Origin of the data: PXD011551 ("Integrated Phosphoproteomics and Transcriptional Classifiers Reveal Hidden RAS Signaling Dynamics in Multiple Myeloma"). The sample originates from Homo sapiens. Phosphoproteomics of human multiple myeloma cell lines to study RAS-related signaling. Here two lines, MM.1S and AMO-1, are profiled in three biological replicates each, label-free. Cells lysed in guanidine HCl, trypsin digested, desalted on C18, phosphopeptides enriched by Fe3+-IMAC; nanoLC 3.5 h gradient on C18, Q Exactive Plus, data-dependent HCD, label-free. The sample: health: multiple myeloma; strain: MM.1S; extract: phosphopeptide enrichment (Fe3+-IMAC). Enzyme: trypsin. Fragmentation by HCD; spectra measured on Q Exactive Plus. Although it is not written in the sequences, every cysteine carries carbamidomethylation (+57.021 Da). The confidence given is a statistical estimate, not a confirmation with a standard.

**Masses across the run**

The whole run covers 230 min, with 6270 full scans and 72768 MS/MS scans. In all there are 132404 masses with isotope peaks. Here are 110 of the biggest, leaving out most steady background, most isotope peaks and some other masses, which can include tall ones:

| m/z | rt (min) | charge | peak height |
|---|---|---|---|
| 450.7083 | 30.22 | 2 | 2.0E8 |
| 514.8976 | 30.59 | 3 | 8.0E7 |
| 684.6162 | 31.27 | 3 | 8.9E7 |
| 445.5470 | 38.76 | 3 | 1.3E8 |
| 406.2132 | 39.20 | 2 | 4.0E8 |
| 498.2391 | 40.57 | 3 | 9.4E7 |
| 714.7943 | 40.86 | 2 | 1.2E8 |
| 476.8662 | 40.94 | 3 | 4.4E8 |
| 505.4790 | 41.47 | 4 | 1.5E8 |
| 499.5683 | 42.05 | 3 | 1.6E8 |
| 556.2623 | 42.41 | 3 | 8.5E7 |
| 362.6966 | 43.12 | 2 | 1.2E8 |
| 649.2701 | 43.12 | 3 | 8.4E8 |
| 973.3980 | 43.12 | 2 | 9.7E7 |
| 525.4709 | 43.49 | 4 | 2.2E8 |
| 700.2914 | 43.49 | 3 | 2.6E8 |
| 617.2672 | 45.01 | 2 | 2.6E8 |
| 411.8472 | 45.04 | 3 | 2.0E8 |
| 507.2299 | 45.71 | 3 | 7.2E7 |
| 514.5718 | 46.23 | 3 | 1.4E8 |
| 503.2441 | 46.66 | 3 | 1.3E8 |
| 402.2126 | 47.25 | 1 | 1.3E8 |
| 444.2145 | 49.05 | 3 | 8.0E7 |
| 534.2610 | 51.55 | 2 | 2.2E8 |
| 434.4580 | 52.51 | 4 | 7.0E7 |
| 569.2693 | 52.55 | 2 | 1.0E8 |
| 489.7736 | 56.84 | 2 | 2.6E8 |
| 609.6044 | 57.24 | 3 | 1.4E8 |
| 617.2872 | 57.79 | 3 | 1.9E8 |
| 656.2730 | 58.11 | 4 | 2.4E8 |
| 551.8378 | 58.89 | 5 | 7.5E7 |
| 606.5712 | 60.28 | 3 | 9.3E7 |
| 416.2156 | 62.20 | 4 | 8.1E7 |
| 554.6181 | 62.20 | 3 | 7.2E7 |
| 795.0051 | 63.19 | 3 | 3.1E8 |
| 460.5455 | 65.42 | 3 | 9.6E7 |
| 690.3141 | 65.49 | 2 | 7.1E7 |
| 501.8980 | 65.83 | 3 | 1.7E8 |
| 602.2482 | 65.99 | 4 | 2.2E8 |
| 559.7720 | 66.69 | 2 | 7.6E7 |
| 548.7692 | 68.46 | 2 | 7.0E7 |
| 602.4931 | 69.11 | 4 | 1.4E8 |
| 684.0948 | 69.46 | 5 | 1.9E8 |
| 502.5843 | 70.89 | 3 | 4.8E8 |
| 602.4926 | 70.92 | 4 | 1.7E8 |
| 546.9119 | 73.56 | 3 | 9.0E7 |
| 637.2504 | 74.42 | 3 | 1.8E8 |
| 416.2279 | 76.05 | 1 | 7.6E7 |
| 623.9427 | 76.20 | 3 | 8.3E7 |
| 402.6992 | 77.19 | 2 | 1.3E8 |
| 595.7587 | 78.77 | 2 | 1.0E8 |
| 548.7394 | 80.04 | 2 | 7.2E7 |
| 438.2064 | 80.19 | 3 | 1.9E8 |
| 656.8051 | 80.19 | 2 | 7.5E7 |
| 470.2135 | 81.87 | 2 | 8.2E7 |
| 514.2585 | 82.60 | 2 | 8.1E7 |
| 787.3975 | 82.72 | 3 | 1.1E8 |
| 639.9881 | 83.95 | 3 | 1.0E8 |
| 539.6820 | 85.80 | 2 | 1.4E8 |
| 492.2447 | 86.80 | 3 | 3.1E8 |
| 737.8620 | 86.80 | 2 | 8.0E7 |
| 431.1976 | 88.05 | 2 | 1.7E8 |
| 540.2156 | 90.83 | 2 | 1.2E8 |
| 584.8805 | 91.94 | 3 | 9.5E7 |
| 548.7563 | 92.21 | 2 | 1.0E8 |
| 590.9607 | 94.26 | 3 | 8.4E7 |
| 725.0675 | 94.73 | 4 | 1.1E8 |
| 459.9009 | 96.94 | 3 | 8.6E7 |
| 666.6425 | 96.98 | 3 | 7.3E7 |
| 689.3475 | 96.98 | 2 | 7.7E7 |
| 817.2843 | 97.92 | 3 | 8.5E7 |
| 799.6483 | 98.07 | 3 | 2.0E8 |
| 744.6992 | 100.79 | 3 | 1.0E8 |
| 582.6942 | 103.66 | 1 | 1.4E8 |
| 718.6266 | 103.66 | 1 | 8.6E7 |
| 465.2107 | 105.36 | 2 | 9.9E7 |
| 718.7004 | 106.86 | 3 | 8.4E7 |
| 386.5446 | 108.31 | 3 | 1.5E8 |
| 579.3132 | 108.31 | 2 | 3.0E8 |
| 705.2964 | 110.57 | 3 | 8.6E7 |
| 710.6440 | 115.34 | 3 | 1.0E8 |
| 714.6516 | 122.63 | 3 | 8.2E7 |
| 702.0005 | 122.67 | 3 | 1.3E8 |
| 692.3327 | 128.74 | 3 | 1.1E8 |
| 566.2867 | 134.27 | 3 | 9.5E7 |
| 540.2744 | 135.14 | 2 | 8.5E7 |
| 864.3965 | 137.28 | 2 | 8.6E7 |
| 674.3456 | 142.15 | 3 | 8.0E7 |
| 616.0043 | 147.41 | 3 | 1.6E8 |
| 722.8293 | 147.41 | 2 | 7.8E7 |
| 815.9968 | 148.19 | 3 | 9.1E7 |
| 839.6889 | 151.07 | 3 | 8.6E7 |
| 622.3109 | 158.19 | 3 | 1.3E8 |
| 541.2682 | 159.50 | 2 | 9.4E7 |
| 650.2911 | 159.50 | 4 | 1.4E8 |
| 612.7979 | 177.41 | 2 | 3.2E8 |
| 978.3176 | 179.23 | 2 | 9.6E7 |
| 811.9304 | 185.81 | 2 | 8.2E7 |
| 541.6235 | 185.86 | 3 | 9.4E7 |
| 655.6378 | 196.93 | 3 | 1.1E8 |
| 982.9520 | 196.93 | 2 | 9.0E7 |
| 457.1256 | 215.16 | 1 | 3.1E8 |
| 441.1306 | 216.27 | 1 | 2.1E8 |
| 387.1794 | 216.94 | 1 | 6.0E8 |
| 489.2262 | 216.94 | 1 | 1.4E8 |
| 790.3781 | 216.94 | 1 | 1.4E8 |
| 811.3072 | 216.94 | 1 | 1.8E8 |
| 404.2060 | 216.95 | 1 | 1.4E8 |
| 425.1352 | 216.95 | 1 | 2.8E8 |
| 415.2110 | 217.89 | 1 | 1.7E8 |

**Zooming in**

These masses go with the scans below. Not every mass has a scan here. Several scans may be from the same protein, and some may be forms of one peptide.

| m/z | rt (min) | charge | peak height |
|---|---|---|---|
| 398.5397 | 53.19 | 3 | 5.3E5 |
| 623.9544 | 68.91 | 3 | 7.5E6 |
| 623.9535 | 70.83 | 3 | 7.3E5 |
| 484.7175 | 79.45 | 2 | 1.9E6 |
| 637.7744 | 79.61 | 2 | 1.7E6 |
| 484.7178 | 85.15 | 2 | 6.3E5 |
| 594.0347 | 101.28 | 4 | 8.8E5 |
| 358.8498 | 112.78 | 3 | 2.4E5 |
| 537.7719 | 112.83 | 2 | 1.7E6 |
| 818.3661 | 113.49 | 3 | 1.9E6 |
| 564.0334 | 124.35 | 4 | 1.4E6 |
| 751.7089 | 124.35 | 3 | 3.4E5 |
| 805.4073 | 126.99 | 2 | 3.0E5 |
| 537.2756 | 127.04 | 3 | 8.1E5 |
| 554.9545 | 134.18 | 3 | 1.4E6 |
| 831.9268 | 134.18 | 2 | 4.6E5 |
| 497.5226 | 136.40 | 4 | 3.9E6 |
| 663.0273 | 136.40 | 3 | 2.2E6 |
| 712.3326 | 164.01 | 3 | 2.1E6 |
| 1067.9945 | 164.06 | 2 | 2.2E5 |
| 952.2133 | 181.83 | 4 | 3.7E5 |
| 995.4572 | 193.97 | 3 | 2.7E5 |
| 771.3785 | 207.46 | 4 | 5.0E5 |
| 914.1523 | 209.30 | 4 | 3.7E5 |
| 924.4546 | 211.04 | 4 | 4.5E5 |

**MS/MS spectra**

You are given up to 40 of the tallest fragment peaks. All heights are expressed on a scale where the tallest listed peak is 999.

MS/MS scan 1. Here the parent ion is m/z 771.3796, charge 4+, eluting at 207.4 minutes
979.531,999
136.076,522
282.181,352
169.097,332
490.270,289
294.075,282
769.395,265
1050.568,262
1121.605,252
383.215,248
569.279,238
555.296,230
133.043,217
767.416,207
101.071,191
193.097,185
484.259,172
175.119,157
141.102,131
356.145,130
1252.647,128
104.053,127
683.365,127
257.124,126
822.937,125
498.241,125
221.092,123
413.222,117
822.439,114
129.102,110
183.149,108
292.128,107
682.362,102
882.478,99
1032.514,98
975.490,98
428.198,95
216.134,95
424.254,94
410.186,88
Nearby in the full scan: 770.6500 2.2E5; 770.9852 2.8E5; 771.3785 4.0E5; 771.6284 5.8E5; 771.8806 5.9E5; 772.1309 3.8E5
Matched peaks: 175.119: y1 +R | 383.215: y3 +AH | 498.241: y4 +D | 569.279: y5 +A | 682.362: y6 +L | 769.395: y7 +S | 882.478: y8 +L | 979.531: y9 +P | 490.270: y9^2+ | 1050.568: y10 +A | 1121.605: y11 +A | 1252.647: y12 +M | 683.365: y13^2+ +L | 767.416: y15^2+ +PA | 216.134: b2 +SK | 292.128: b5^2+ +SLS[+79.9663] | 822.439: y16-18^2+ | 822.937: y16-17^2+ | 975.490: b9-98 | 1032.514: b10-98 | 141.102: PA-28 internal | 169.097: PA internal | 193.097: GY-28 internal | 221.092: GY internal | 257.124: QQ internal | 282.181: PAL internal | 413.222: PALM internal | 484.259: PALMA internal | 555.296: PALMAA internal | 101.071: Imm-Q | 104.053: Imm-M | 136.076: Imm-Y
Likeliest peptide: SKSLS[+79.9663]PS[+79.9663]LLGYQQPALMAAPLSLADAHR, low, 45%; alternatively SKS[+79.9663]LS[+79.9663]PSLLGYQQPALMAAPLSLADAHR, very low, 30%; alternatively SKS[+79.9663]LSPS[+79.9663]LLGYQQPALMAAPLSLADAHR, very low, 15%

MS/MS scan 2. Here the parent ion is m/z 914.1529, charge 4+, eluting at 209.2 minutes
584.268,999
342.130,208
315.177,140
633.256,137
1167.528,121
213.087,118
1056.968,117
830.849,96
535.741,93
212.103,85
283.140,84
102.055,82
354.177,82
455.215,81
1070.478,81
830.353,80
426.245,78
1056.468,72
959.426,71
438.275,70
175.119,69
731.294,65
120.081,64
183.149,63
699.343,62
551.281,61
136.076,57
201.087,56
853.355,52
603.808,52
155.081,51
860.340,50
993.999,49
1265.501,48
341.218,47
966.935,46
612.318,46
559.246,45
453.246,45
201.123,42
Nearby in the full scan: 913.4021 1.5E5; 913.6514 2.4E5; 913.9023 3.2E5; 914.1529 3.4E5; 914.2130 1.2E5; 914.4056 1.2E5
Matched peaks: none made
Likeliest peptide: no confident match

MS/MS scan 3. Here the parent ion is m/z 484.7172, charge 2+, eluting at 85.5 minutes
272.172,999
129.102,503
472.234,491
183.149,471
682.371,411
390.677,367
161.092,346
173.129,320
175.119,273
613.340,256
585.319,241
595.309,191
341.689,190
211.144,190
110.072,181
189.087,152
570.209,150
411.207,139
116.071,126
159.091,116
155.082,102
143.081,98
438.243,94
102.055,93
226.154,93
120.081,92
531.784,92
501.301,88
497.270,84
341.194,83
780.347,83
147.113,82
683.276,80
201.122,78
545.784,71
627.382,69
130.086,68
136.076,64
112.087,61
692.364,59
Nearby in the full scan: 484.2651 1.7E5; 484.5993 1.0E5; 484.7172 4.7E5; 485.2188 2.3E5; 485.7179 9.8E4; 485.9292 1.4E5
Matched peaks: 175.119: y1 +R | 272.172: y2 +P | 570.209: y4 +MS[+79.9663] | 780.347: y6 +PI | 390.677: y6^2+ | 189.087: b2 +TS | 341.194: y3-98 | 472.234: y4-98 | 585.319: y5-98 | 682.371: y6-98 | 341.689: y6-98^2+ | 161.092: a2 | 183.149: PI-28 internal | 211.144: PI internal | 112.087: Imm-R-17
Likeliest peptide: TSPIMS[+79.9663]PR, high, 99%

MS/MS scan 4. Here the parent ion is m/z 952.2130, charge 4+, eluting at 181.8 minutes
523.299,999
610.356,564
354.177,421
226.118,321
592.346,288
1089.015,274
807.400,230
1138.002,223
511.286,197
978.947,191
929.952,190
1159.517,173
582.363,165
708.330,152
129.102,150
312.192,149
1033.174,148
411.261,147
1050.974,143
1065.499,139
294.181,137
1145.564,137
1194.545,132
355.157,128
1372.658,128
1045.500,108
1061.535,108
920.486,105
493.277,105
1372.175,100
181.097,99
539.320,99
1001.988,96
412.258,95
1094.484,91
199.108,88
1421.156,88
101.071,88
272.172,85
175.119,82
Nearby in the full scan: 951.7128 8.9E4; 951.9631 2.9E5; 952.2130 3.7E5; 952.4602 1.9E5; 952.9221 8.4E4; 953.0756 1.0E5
Matched peaks: 175.119: y1 +R | 523.299: y5 | 1159.517: y11 | 978.947: y19^2+ | 1050.974: y21^2+ +GS | 1094.484: y22^2+ +S | 1138.002: y23^2+ +S | 1194.545: y24^2+ +L | 1421.156: y28^2+ | 1065.499: y31^3+ +PQQ | 511.286: b6 | 610.356: b7 +V | 1061.535: y11-98 | 929.952: y19-98^2+ | 1001.988: y21-98^2+ | 1045.500: y22-98^2+ | 1089.015: y23-98^2+ | 1145.564: y24-98^2+ | 1372.175: y28-98^2+ | 493.277: b6-18 | 592.346: b7-18 | 101.071: a2 | 582.363: a7 | 181.097: PT-18 internal | 199.108: PT internal | 226.118: PQ internal | 294.181: PTL-18 internal | 312.192: PTL internal | 354.177: PQQ internal | 411.261: PTLV internal | 708.330: PQQPEQ internal
Likeliest peptide: GAAPTLVPQQPEQVLSSGSPAASEARDPGVSES[+79.9663]PPPGR as its M+2 isotope, low, 55%; alternatively GAAPTLVPQQPEQVLSSGSPAASEARDPGVS[+79.9663]ESPPPGR as its M+2 isotope, very low, 30%

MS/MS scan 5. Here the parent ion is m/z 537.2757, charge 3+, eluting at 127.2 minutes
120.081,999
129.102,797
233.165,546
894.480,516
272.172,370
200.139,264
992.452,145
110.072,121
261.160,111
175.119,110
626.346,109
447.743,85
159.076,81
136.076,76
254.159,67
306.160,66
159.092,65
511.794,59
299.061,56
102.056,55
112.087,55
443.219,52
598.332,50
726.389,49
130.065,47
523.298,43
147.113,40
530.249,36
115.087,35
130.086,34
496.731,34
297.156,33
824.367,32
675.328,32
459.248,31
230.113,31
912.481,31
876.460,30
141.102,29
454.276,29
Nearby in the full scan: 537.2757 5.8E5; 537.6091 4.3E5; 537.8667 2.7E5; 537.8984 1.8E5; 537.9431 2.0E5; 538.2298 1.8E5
Matched peaks: 175.119: y1 +R | 272.172: y2 +P | 824.367: y8 | 992.452: y10 +PA | 496.731: y10^2+ | 675.328: y14^2+ | 261.160: b2 +FL | 254.159: y2-18 | 454.276: y4-98 | 598.332: y6-98 | 726.389: y8-98 | 894.480: y10-98 | 447.743: y10-98^2+ | 511.794: y11-98^2+ | 626.346: y14-98^2+ | 233.165: a2 | 159.076: SA internal | 200.139: AK internal | 230.113: SAA internal | 297.156: PAGA internal | 112.087: Imm-R-17 | 120.081: Imm-F
Likeliest peptide: FLSAAKPAGASGLS[+79.9663]PR, fairly high, 95%; alternatively FLSAAKPAGAS[+79.9663]GLSPR, very low, 5%

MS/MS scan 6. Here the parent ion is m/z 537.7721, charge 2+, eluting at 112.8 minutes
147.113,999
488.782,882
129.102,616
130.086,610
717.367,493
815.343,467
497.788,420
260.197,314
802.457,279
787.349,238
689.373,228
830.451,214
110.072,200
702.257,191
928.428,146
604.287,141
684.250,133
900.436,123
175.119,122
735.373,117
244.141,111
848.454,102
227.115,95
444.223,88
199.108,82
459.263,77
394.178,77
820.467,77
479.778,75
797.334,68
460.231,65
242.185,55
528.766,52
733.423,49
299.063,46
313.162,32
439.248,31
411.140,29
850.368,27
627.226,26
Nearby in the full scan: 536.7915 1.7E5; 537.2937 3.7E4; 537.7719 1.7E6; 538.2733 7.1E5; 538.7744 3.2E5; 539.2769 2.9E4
Matched peaks: 147.113: y1 +K | 260.197: y2 +I | 244.141: b2 +SR | 411.140: b3 +S[+79.9663] | 702.257: b6 +FSG | 815.343: b7 +L | 928.428: b8 +I | 129.102: y1-18 | 130.086: y1-17 | 242.185: y2-18 | 733.423: y7-98 | 227.115: b2-17 | 313.162: b3-98 | 460.231: b4-98 | 627.226: b5-18 | 604.287: b6-98 | 684.250: b6-18 | 717.367: b7-98 | 797.334: b7-18 | 830.451: b8-98 | 787.349: a7 | 900.436: a8 | 488.782: parent-98^2+ | 528.766: parent-18^2+
Likeliest peptide: SRS[+79.9663]FSGLIK, high, 98%

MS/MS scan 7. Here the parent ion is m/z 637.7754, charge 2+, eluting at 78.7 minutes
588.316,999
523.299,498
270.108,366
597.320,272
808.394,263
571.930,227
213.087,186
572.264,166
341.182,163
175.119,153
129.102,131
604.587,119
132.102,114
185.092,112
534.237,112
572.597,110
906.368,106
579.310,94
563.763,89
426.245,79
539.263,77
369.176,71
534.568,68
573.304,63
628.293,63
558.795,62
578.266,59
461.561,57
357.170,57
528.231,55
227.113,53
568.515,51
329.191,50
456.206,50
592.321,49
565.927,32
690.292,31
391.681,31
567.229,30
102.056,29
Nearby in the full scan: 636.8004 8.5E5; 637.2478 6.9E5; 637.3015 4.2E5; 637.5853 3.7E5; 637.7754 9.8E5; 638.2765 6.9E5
Matched peaks: 175.119: y1 +R | 329.191: y3 +PG | 426.245: y4 +P | 523.299: y5 +P | 690.292: y6 +S[+79.9663] | 906.368: y8 +SE | 213.087: b2 +DP | 270.108: b3 +G | 369.176: b4 +V | 456.206: b5 +S | 592.321: y6-98 | 808.394: y8-98 | 185.092: a2 | 341.182: a4 | 102.056: Imm-E
Likeliest peptide: DPGVSES[+79.9663]PPPGR, high, 98%

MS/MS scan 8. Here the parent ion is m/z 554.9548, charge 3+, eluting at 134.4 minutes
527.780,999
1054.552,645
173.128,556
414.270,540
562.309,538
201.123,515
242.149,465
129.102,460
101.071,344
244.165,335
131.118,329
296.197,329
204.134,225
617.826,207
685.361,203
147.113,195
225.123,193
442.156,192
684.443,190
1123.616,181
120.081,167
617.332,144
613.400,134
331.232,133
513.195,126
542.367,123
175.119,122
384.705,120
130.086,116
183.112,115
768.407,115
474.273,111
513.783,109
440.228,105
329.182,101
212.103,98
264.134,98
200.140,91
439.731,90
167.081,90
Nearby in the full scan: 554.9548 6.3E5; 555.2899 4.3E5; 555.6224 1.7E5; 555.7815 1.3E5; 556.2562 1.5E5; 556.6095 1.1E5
Matched peaks: 147.113: y1 +K | 204.134: y2 +G | 414.270: y4 +PL | 542.367: y5 +K | 613.400: y6 +A | 684.443: y7 +A | 201.123: b2 +LS | 129.102: y1-18 | 130.086: y1-17 | 513.783: y11-98^2+ | 1123.616: y12-98 | 562.309: y12-98^2+ | 183.112: b2-18 | 296.197: b3-18 | 173.128: a2 | 329.182: SLQ internal | 101.071: Imm-Q
Likeliest peptide: LSLQPS[+79.9663]SGEAAKPLGK, low, 60%; alternatively LSLQPSS[+79.9663]GEAAKPLGK, low, 40%

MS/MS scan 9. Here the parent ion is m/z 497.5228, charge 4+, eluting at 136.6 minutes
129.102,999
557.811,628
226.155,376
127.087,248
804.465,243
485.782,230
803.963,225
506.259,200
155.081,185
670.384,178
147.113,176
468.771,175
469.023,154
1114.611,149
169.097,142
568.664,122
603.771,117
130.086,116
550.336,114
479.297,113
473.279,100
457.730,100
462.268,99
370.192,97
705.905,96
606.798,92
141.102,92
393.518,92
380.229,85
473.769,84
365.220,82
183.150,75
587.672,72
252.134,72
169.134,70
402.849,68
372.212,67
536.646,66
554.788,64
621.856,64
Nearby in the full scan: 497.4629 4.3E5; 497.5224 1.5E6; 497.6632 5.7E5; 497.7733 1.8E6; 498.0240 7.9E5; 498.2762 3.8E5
Matched peaks: 147.113: y1 +K | 606.798: y9^2+ | 380.229: b4 | 479.297: b5 +V | 550.336: b6 +A | 129.102: y1-18 | 130.086: y1-17 | 473.769: y7-98^2+ | 1114.611: y9-98 | 557.811: y9-98^2+ | 621.856: y10-98^2+ | 670.384: y11-98^2+ | 705.905: y12-98^2+ | 803.963: y14-98^2+ | 169.097: b2-17 | 462.268: b5-17 | 252.134: GPP internal | 365.220: PPVA internal | 804.465: y14-98^2+ 13C
Likeliest peptide: KGPPVAPKPAWFRQS[+79.9663]LK, high, 99%

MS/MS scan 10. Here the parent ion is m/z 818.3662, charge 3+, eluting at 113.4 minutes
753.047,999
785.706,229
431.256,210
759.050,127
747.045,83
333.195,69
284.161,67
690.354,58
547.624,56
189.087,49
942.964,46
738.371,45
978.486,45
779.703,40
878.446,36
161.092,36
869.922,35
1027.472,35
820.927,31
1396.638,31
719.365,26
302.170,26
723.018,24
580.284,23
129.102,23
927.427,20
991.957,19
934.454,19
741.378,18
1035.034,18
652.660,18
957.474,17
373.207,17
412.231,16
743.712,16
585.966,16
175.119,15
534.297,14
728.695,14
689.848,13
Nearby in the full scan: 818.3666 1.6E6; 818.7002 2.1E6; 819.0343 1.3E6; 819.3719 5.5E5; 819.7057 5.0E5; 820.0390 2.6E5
Matched peaks: 175.119: y1 +R | 189.087: b2 +TS | 302.170: b3 +L | 373.207: b4 +A | 412.231: y4-98 | 333.195: y6-98^2+ | 431.256: y8-98^2+ | 689.848: y12-98^2+ | 869.922: y15-98^2+ | 927.427: y16-98^2+ | 991.957: y17-98^2+ | 1027.472: y18-98^2+ | 284.161: b3-18 | 1396.638: b13-98 | 161.092: a2 | 785.706: parent-98^3+
Likeliest peptide: TSLAEDSCLGRHS[+79.9663]PVPRPAS[+79.9663]R, fairly high, 95%

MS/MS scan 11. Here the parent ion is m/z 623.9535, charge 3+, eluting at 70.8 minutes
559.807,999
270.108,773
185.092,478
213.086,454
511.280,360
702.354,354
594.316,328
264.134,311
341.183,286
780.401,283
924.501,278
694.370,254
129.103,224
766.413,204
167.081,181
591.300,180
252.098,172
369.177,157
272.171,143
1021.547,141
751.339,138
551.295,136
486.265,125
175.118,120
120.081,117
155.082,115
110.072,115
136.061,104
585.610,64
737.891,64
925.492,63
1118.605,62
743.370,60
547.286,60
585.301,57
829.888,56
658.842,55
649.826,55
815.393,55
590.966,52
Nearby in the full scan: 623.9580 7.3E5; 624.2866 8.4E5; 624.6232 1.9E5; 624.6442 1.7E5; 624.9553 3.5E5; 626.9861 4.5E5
Against scan 7, the neutral mass is about 595.30 Da heavier. The peaks in common include that scan's b2, b3 and b4. Moved by the same mass: that scan's y3 to 924.501 (y8 here), y4 to 1021.547 (y9 here), y5 to 1118.605 (y10 here).
Matched peaks: 486.265: y4 | 924.501: y8 | 1021.547: y9 +P | 511.280: y9^2+ | 1118.605: y10 +P | 559.807: y10^2+ | 751.339: y13^2+ +SES[+79.9663] | 585.610: y16^3+ +PGV | 213.086: b2 +DP | 270.108: b3 +G | 369.177: b4 +V | 129.103: y1-18 | 551.295: y10-17^2+ | 594.316: y11-98^2+ | 658.842: y12-98^2+ | 702.354: y13-98^2+ | 780.401: y15-98^2+ | 252.098: b3-18 | 185.092: a2 | 341.183: a4 | 591.300: parent-98^3+ | 155.082: PG internal
Likeliest peptide: DPGVSES[+79.9663]PPPGRQPNQK, high, 99%

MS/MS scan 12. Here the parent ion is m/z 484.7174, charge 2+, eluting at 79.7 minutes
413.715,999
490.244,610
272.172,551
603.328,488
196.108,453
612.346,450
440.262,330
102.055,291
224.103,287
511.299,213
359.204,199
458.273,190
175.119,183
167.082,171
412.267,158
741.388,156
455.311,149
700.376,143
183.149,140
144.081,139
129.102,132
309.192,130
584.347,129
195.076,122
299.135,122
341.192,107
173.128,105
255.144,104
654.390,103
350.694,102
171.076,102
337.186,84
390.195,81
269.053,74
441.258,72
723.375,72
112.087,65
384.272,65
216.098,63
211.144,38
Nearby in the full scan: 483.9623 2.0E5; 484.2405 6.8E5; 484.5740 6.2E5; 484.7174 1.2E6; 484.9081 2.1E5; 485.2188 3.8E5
Matched peaks: 175.119: y1 +R | 272.172: y2 +P | 359.204: y3 +S | 490.244: y4 +M | 603.328: y5 +I | 700.376: y6 +P | 350.694: y6^2+ | 269.053: b2 +TS[+79.9663] | 255.144: y2-17 | 341.192: y3-18 | 171.076: b2-98 | 112.087: Imm-R-17
Likeliest peptide: TS[+79.9663]PIMSPR, fairly high, 90%; alternatively T[+79.9663]SPIMSPR, very low, 5%

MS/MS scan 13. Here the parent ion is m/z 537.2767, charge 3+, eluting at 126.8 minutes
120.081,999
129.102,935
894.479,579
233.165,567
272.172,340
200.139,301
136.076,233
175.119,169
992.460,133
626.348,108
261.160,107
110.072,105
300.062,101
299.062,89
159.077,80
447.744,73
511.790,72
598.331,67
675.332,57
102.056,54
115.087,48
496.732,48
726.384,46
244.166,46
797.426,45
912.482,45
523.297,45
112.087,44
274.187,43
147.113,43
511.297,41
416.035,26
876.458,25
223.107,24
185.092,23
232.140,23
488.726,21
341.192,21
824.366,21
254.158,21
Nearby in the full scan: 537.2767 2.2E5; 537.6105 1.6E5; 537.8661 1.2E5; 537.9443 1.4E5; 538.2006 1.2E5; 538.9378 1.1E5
The same precursor as scan 5 and at about the same time. Shared peaks include scan 5's b2, y1, y2, y8, y10, y10^2+ and y14^2+.
Matched peaks: 175.119: y1 +R | 272.172: y2 +P | 824.366: y8 | 992.460: y10 +PA | 496.732: y10^2+ | 675.332: y14^2+ | 261.160: b2 +FL | 341.192: y3-98 | 511.297: y5-98 | 598.331: y6-98 | 726.384: y8-98 | 797.426: y9-98 | 894.479: y10-98 | 447.744: y10-98^2+ | 511.790: y11-98^2+ | 626.348: y14-98^2+ | 233.165: a2 | 159.077: SA internal | 200.139: AK internal | 112.087: Imm-R-17 | 120.081: Imm-F
Likeliest peptide: FLSAAKPAGASGLS[+79.9663]PR, fairly high, 95%

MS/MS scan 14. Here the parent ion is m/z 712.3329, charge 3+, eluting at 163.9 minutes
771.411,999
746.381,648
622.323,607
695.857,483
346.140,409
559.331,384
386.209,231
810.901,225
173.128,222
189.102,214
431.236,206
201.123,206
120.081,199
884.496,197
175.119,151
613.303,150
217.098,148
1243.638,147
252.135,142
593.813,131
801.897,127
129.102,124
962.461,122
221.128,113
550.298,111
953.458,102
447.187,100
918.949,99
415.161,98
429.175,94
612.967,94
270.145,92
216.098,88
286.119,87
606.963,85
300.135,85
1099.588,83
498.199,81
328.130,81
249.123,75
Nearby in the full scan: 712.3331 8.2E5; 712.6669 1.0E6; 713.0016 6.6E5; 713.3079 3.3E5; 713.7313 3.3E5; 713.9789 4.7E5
Matched peaks: 175.119: y1 +R | 431.236: y4 +GAQ | 559.331: y5 +K | 771.411: y7 +PD | 386.209: y7^2+ | 884.496: y8 +L | 1099.588: y10 +SQ | 550.298: y10^2+ | 593.813: y11^2+ +S | 1243.638: y12 +G | 622.323: y12^2+ | 695.857: y13^2+ +F | 746.381: y14^2+ +T | 810.901: y15^2+ +E | 201.123: b2 +IS | 801.897: y15-18^2+ | 918.949: y17-98^2+ | 962.461: y18-98^2+ | 270.145: b3-98 | 173.128: a2 | 216.098: SQ internal | 221.128: TF-28 internal | 249.123: TF internal | 120.081: Imm-F
Likeliest peptide: ISS[+79.9663]FETFGSSQLPDKGAQR, high, 98%

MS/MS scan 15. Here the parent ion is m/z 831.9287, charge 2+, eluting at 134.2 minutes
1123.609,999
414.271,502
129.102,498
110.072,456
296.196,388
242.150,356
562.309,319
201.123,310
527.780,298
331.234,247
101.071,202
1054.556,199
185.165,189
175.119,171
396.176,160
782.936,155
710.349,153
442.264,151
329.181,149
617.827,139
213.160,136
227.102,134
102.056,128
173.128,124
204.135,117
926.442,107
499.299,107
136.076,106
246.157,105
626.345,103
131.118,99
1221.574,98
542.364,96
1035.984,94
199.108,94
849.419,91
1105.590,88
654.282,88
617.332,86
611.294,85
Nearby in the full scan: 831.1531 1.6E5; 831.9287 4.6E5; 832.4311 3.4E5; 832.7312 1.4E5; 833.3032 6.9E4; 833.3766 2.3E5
Matched peaks: 204.135: y2 +GK | 414.271: y4 +PL | 542.364: y5 +K | 1221.574: y12 | 611.294: y12^2+ | 201.123: b2 +LS | 442.264: b4 +LQ | 129.102: y1-18 | 1123.609: y12-98 | 562.309: y12-98^2+ | 626.345: y13-98^2+ | 296.196: b3-18 | 173.128: a2 | 782.936: parent-98^2+ | 242.150: LQ internal | 329.181: SLQ internal | 101.071: Imm-Q | 102.056: Imm-E
Likeliest peptide: LSLQPS[+79.9663]SGEAAKPLGK, low, 55%; alternatively LSLQPSS[+79.9663]GEAAKPLGK, very low, 35%

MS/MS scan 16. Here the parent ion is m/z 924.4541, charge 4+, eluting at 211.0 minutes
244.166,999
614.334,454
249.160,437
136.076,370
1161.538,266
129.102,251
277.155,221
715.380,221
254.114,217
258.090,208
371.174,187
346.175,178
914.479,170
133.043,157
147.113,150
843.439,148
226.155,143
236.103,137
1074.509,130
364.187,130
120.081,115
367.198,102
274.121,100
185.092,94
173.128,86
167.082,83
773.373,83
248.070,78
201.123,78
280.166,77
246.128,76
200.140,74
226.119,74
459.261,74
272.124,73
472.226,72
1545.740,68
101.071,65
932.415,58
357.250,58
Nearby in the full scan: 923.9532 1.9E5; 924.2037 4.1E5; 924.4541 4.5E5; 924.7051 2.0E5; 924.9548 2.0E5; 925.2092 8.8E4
Matched peaks: 147.113: y1 +K | 244.166: y2 +P | 357.250: y3 +I | 614.334: y5 +PC | 715.380: y6 +T | 843.439: y7 +Q | 914.479: y8 +A | 1074.509: y9 +C | 1161.538: y10 +S | 1545.740: y14 | 773.373: y14^2+ | 277.155: b2 +LY | 364.187: b3 +S | 129.102: y1-18 | 226.155: y2-18 | 346.175: b3-18 | 459.261: b4-18 | 249.160: a2 | 167.082: PS-18 internal | 173.128: SI-28 internal | 185.092: PS internal | 201.123: SI internal | 246.128: LC-28 internal | 248.070: SC internal | 254.114: PSS-18 internal | 258.090: PC internal | 272.124: PSS internal | 274.121: LC internal | 371.174: CLP internal | 101.071: Imm-Q | 133.043: Imm-C(cam) | 136.076: Imm-Y
Likeliest peptide: LYSISSQVS[+79.9663]SAVMKSLLCLPSSISCAQTPCIPK as its M+2 isotope, very low, 20%; alternatively LYSISS[+79.9663]QVSSAVMKSLLCLPSSISCAQTPCIPK as its M+2 isotope, very low, 20%; alternatively LYSISSQVSS[+79.9663]AVMKSLLCLPSSISCAQTPCIPK as its M+2 isotope, very low, 20%; alternatively LYSISSQVSSAVMKS[+79.9663]LLCLPSSISCAQTPCIPK as its M+2 isotope, very low, 15%

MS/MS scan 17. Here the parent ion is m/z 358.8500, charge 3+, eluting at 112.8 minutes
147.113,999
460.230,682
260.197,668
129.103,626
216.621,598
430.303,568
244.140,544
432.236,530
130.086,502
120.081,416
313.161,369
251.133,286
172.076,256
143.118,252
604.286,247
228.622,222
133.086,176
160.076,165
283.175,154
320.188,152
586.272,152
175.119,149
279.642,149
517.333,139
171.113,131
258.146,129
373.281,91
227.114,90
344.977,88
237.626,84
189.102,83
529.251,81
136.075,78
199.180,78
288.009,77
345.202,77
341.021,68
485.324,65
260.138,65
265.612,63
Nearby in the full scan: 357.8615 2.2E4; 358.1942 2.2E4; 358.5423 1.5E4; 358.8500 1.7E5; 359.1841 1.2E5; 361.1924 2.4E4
Same neutral mass as scan 6, in a different charge state and at about the same time. Recurring here: scan 6's b2, y1 and y2.
Matched peaks: 147.113: y1 +K | 260.197: y2 +I | 373.281: y3 +L | 430.303: y4 +G | 517.333: y5 +S | 244.140: b2 +SR | 129.103: y1-18 | 130.086: y1-17 | 227.114: b2-17 | 313.161: b3-98 | 460.230: b4-98 | 604.286: b6-98 | 143.118: GL-28 internal | 171.113: GL internal | 258.146: SGL internal | 120.081: Imm-F
Likeliest peptide: SRS[+79.9663]FSGLIK, high, 98%

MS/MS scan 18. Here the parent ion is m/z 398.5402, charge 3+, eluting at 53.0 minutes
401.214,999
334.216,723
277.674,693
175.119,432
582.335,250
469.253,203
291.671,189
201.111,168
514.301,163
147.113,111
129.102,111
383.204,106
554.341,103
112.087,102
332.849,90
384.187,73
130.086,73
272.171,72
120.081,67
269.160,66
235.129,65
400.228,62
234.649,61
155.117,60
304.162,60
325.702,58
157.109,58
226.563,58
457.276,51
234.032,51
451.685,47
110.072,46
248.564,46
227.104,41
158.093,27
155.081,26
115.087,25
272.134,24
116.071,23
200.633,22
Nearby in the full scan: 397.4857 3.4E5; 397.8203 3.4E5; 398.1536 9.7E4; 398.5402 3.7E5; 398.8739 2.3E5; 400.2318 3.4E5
Matched peaks: 175.119: y1 +R | 304.162: y2 +E | 401.214: y3 +P | 201.111: y3^2+ | 514.301: y4 +L | 400.228: b3 +RKD | 157.109: y1-18 | 158.093: y1-17 | 384.187: y3-17 | 383.204: b3-17 | 469.253: b4-98 | 235.129: b4-98^2+ | 582.335: b5-98 | 291.671: b5-98^2+ | 227.104: PE internal | 112.087: Imm-R-17
Likeliest peptide: RKDS[+79.9663]ILPER, high, 99%

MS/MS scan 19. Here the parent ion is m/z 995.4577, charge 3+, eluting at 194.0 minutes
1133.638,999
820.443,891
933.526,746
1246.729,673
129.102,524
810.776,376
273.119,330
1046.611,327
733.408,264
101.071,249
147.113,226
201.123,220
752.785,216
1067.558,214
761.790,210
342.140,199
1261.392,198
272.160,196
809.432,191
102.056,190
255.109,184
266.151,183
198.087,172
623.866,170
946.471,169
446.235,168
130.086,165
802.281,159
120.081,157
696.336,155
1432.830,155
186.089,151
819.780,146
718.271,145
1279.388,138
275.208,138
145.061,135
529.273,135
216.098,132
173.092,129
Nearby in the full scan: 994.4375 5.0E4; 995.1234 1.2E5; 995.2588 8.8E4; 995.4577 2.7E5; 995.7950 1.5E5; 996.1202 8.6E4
Matched peaks: 147.113: y1 +K | 275.208: y2 +K | 733.408: y6 | 820.443: y7 +S | 933.526: y8 +L | 1046.611: y9 +L | 1133.638: y10 +S | 1246.729: y11 +I | 623.866: y11^2+ | 1432.830: y13 +SV | 819.780: b15^2+ | 129.102: y1-18 | 130.086: y1-17 | 1261.392: b11-18 | 810.776: b15-18^2+ | 102.056: a1 | 145.061: SG internal | 186.089: GQ internal | 198.087: QS-18 internal | 201.123: SL internal | 216.098: QS internal | 255.109: QSG-18 internal | 273.119: QSG internal | 101.071: Imm-Q
Likeliest peptide: EDDDGDHS[+79.9663]SLQSGQSVISLLSSEELKK as its M+1 isotope, very low, 30%; alternatively EDDDGDHSS[+79.9663]LQSGQSVISLLSSEELKK as its M+1 isotope, very low, 30%; alternatively EDDDGDHSSLQS[+79.9663]GQSVISLLSSEELKK as its M+1 isotope, very low, 25%

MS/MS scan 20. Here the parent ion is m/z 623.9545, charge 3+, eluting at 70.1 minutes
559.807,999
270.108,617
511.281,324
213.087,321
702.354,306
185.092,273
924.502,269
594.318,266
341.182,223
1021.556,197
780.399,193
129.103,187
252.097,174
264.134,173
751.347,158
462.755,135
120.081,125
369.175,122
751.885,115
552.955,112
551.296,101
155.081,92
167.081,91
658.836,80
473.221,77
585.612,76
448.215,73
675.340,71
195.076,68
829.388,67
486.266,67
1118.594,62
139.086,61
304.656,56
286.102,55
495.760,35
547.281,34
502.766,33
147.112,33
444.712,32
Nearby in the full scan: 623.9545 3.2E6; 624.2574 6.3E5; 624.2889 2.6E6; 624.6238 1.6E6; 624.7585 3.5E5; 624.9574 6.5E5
The same precursor as scan 11. Shared peaks include that scan's b4, y4, y8, y9, y9^2+, y10^2+, y13^2+ and y16^3+.
Matched peaks: 147.112: y1 +K | 486.266: y4 +PNQ | 924.502: y8 | 462.755: y8^2+ | 1021.556: y9 +P | 511.281: y9^2+ | 559.807: y10^2+ +P | 751.347: y13^2+ +SES[+79.9663] | 829.388: y15^2+ +GV | 585.612: y16^3+ +P | 213.087: b2 +DP | 270.108: b3 +G | 369.175: b4 +V | 129.103: y1-18 | 502.766: y9-17^2+ | 551.296: y10-17^2+ | 594.318: y11-98^2+ | 658.836: y12-98^2+ | 702.354: y13-98^2+ | 751.885: y14-98^2+ | 780.399: y15-98^2+ | 195.076: b2-18 | 252.097: b3-18 | 185.092: a2 | 341.182: a4 | 155.081: PG internal
Likeliest peptide: DPGVSES[+79.9663]PPPGRQPNQK, high, 99%

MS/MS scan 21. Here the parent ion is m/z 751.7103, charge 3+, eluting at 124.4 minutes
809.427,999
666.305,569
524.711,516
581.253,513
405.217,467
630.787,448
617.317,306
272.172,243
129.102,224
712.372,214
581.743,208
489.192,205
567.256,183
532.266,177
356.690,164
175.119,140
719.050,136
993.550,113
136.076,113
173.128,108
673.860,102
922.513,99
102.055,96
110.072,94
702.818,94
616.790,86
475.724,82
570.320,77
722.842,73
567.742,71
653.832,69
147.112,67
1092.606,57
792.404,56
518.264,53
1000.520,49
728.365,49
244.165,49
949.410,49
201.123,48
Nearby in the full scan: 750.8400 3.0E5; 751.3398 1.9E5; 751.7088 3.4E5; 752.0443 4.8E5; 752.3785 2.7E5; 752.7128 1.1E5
Matched peaks: 175.119: y1 +R | 712.372: y7 | 356.690: y7^2+ | 809.427: y8 +P | 405.217: y8^2+ | 922.513: y9 +L | 993.550: y10 +A | 1092.606: y11 +V | 489.192: b7^2+ | 524.711: b8^2+ +A | 581.253: b9^2+ +L | 630.787: b10^2+ +V | 666.305: b11^2+ +A | 722.842: b12^2+ +L | 792.404: y8-17 | 475.724: b8-98^2+ | 532.266: b9-98^2+ | 617.317: b11-98^2+ | 673.860: b12-98^2+ | 719.050: parent-98^3+ | 102.055: Imm-E | 110.072: Imm-H
Likeliest peptide: RRHS[+79.9663]CAEALVALPPGASPQR, fairly high, 90%

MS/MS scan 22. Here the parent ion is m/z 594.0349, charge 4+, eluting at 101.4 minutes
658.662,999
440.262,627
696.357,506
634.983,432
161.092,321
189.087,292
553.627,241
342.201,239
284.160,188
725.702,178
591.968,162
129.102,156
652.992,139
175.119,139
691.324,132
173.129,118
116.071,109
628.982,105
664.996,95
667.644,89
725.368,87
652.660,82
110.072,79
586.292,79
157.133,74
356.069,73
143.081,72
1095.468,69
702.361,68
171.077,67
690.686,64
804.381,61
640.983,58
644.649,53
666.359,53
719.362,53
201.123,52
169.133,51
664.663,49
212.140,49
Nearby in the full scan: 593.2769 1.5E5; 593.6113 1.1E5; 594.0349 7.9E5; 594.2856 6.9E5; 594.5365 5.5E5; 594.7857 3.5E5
Matched peaks: 175.119: y1 +R | 342.201: y6^2+ | 440.262: y8^2+ +PV | 586.292: y15^3+ | 667.644: y17^3+ +ED | 691.324: y18^3+ +A | 189.087: b2 +TS | 171.077: b2-18 | 284.160: b3-18 | 161.092: a2 | 110.072: Imm-H
Likeliest peptide: TSLAEDSCLGRHS[+79.9663]PVPRPASR, low, 50%; alternatively TSLAEDS[+79.9663]CLGRHSPVPRPASR, very low, 35%

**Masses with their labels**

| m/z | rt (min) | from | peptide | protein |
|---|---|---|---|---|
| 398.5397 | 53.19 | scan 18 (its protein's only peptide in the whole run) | RKDS[+79.9663]ILPER | CTIF (rests on one peptide) |
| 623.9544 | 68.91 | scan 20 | DPGVSES[+79.9663]PPPGRQPNQK | IL16 |
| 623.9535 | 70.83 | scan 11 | DPGVSES[+79.9663]PPPGRQPNQK | IL16 |
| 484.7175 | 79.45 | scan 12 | TS[+79.9663]PIMSPR (site uncertain) | NFATC2 |
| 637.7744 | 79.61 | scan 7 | DPGVSES[+79.9663]PPPGR | IL16 |
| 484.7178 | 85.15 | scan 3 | TSPIMS[+79.9663]PR | NFATC2 |
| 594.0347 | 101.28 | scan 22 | TSLAEDSCLGRHS[+79.9663]PVPRPASR (site uncertain) | NFATC2 |
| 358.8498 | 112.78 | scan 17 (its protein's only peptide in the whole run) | SRS[+79.9663]FSGLIK | ARHGAP19 (rests on one peptide) |
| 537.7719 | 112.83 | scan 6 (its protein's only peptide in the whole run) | SRS[+79.9663]FSGLIK | ARHGAP19 (rests on one peptide) |
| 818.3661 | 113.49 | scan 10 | TSLAEDSCLGRHS[+79.9663]PVPRPAS[+79.9663]R | NFATC2 |
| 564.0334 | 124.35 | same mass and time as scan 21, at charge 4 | RRHS[+79.9663]CAEALVALPPGASPQR | NFATC2 |
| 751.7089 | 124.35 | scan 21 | RRHS[+79.9663]CAEALVALPPGASPQR | NFATC2 |
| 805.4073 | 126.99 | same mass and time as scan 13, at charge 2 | FLSAAKPAGASGLS[+79.9663]PR | NFATC2 |
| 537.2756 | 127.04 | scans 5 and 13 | FLSAAKPAGASGLS[+79.9663]PR | NFATC2 |
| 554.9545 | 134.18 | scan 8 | LSLQPS[+79.9663]SGEAAKPLGK (site uncertain) | IL16 |
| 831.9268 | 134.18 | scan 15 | LSLQPS[+79.9663]SGEAAKPLGK (site uncertain) | IL16 |
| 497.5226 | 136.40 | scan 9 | KGPPVAPKPAWFRQS[+79.9663]LK | IL16 |
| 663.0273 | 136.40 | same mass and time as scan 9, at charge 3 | KGPPVAPKPAWFRQS[+79.9663]LK | IL16 |
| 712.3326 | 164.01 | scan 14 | ISS[+79.9663]FETFGSSQLPDKGAQR | IL16 |
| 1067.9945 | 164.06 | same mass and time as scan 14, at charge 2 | ISS[+79.9663]FETFGSSQLPDKGAQR | IL16 |
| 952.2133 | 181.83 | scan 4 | GAAPTLVPQQPEQVLSSGSPAASEARDPGVSES[+79.9663]PPPGR as its M+2 isotope (site uncertain) | IL16 |
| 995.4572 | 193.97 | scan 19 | EDDDGDHS[+79.9663]SLQSGQSVISLLSSEELKK as its M+1 isotope (site uncertain) | IL16 |
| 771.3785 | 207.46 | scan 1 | SKSLS[+79.9663]PS[+79.9663]LLGYQQPALMAAPLSLADAHR (site uncertain) | NFATC2 |
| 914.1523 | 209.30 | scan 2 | unknown | - |
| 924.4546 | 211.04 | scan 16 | LYSISSQVS[+79.9663]SAVMKSLLCLPSSISCAQTPCIPK as its M+2 isotope (only a guess) | IL16, if the peptide is right |

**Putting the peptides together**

- Scans 1, 3, 5, 10, 12, 13, 21 and 22: 5 peptides of Nuclear factor of activated T-cells, cytoplasmic 2 (NFATC2, Q13469). These scans cover residues 97-112, 216-244, 252-271 and 755-782 of its 925 residues.
- Scans 4, 7, 8, 9, 11, 14, 15, 19 and 20: 7 peptides of Pro-interleukin-16 (IL16, Q14005). These scans cover residues 781-797, 843-877, 890-932 and 1066-1092 of its 1332 residues. Scan 16 may belong here too.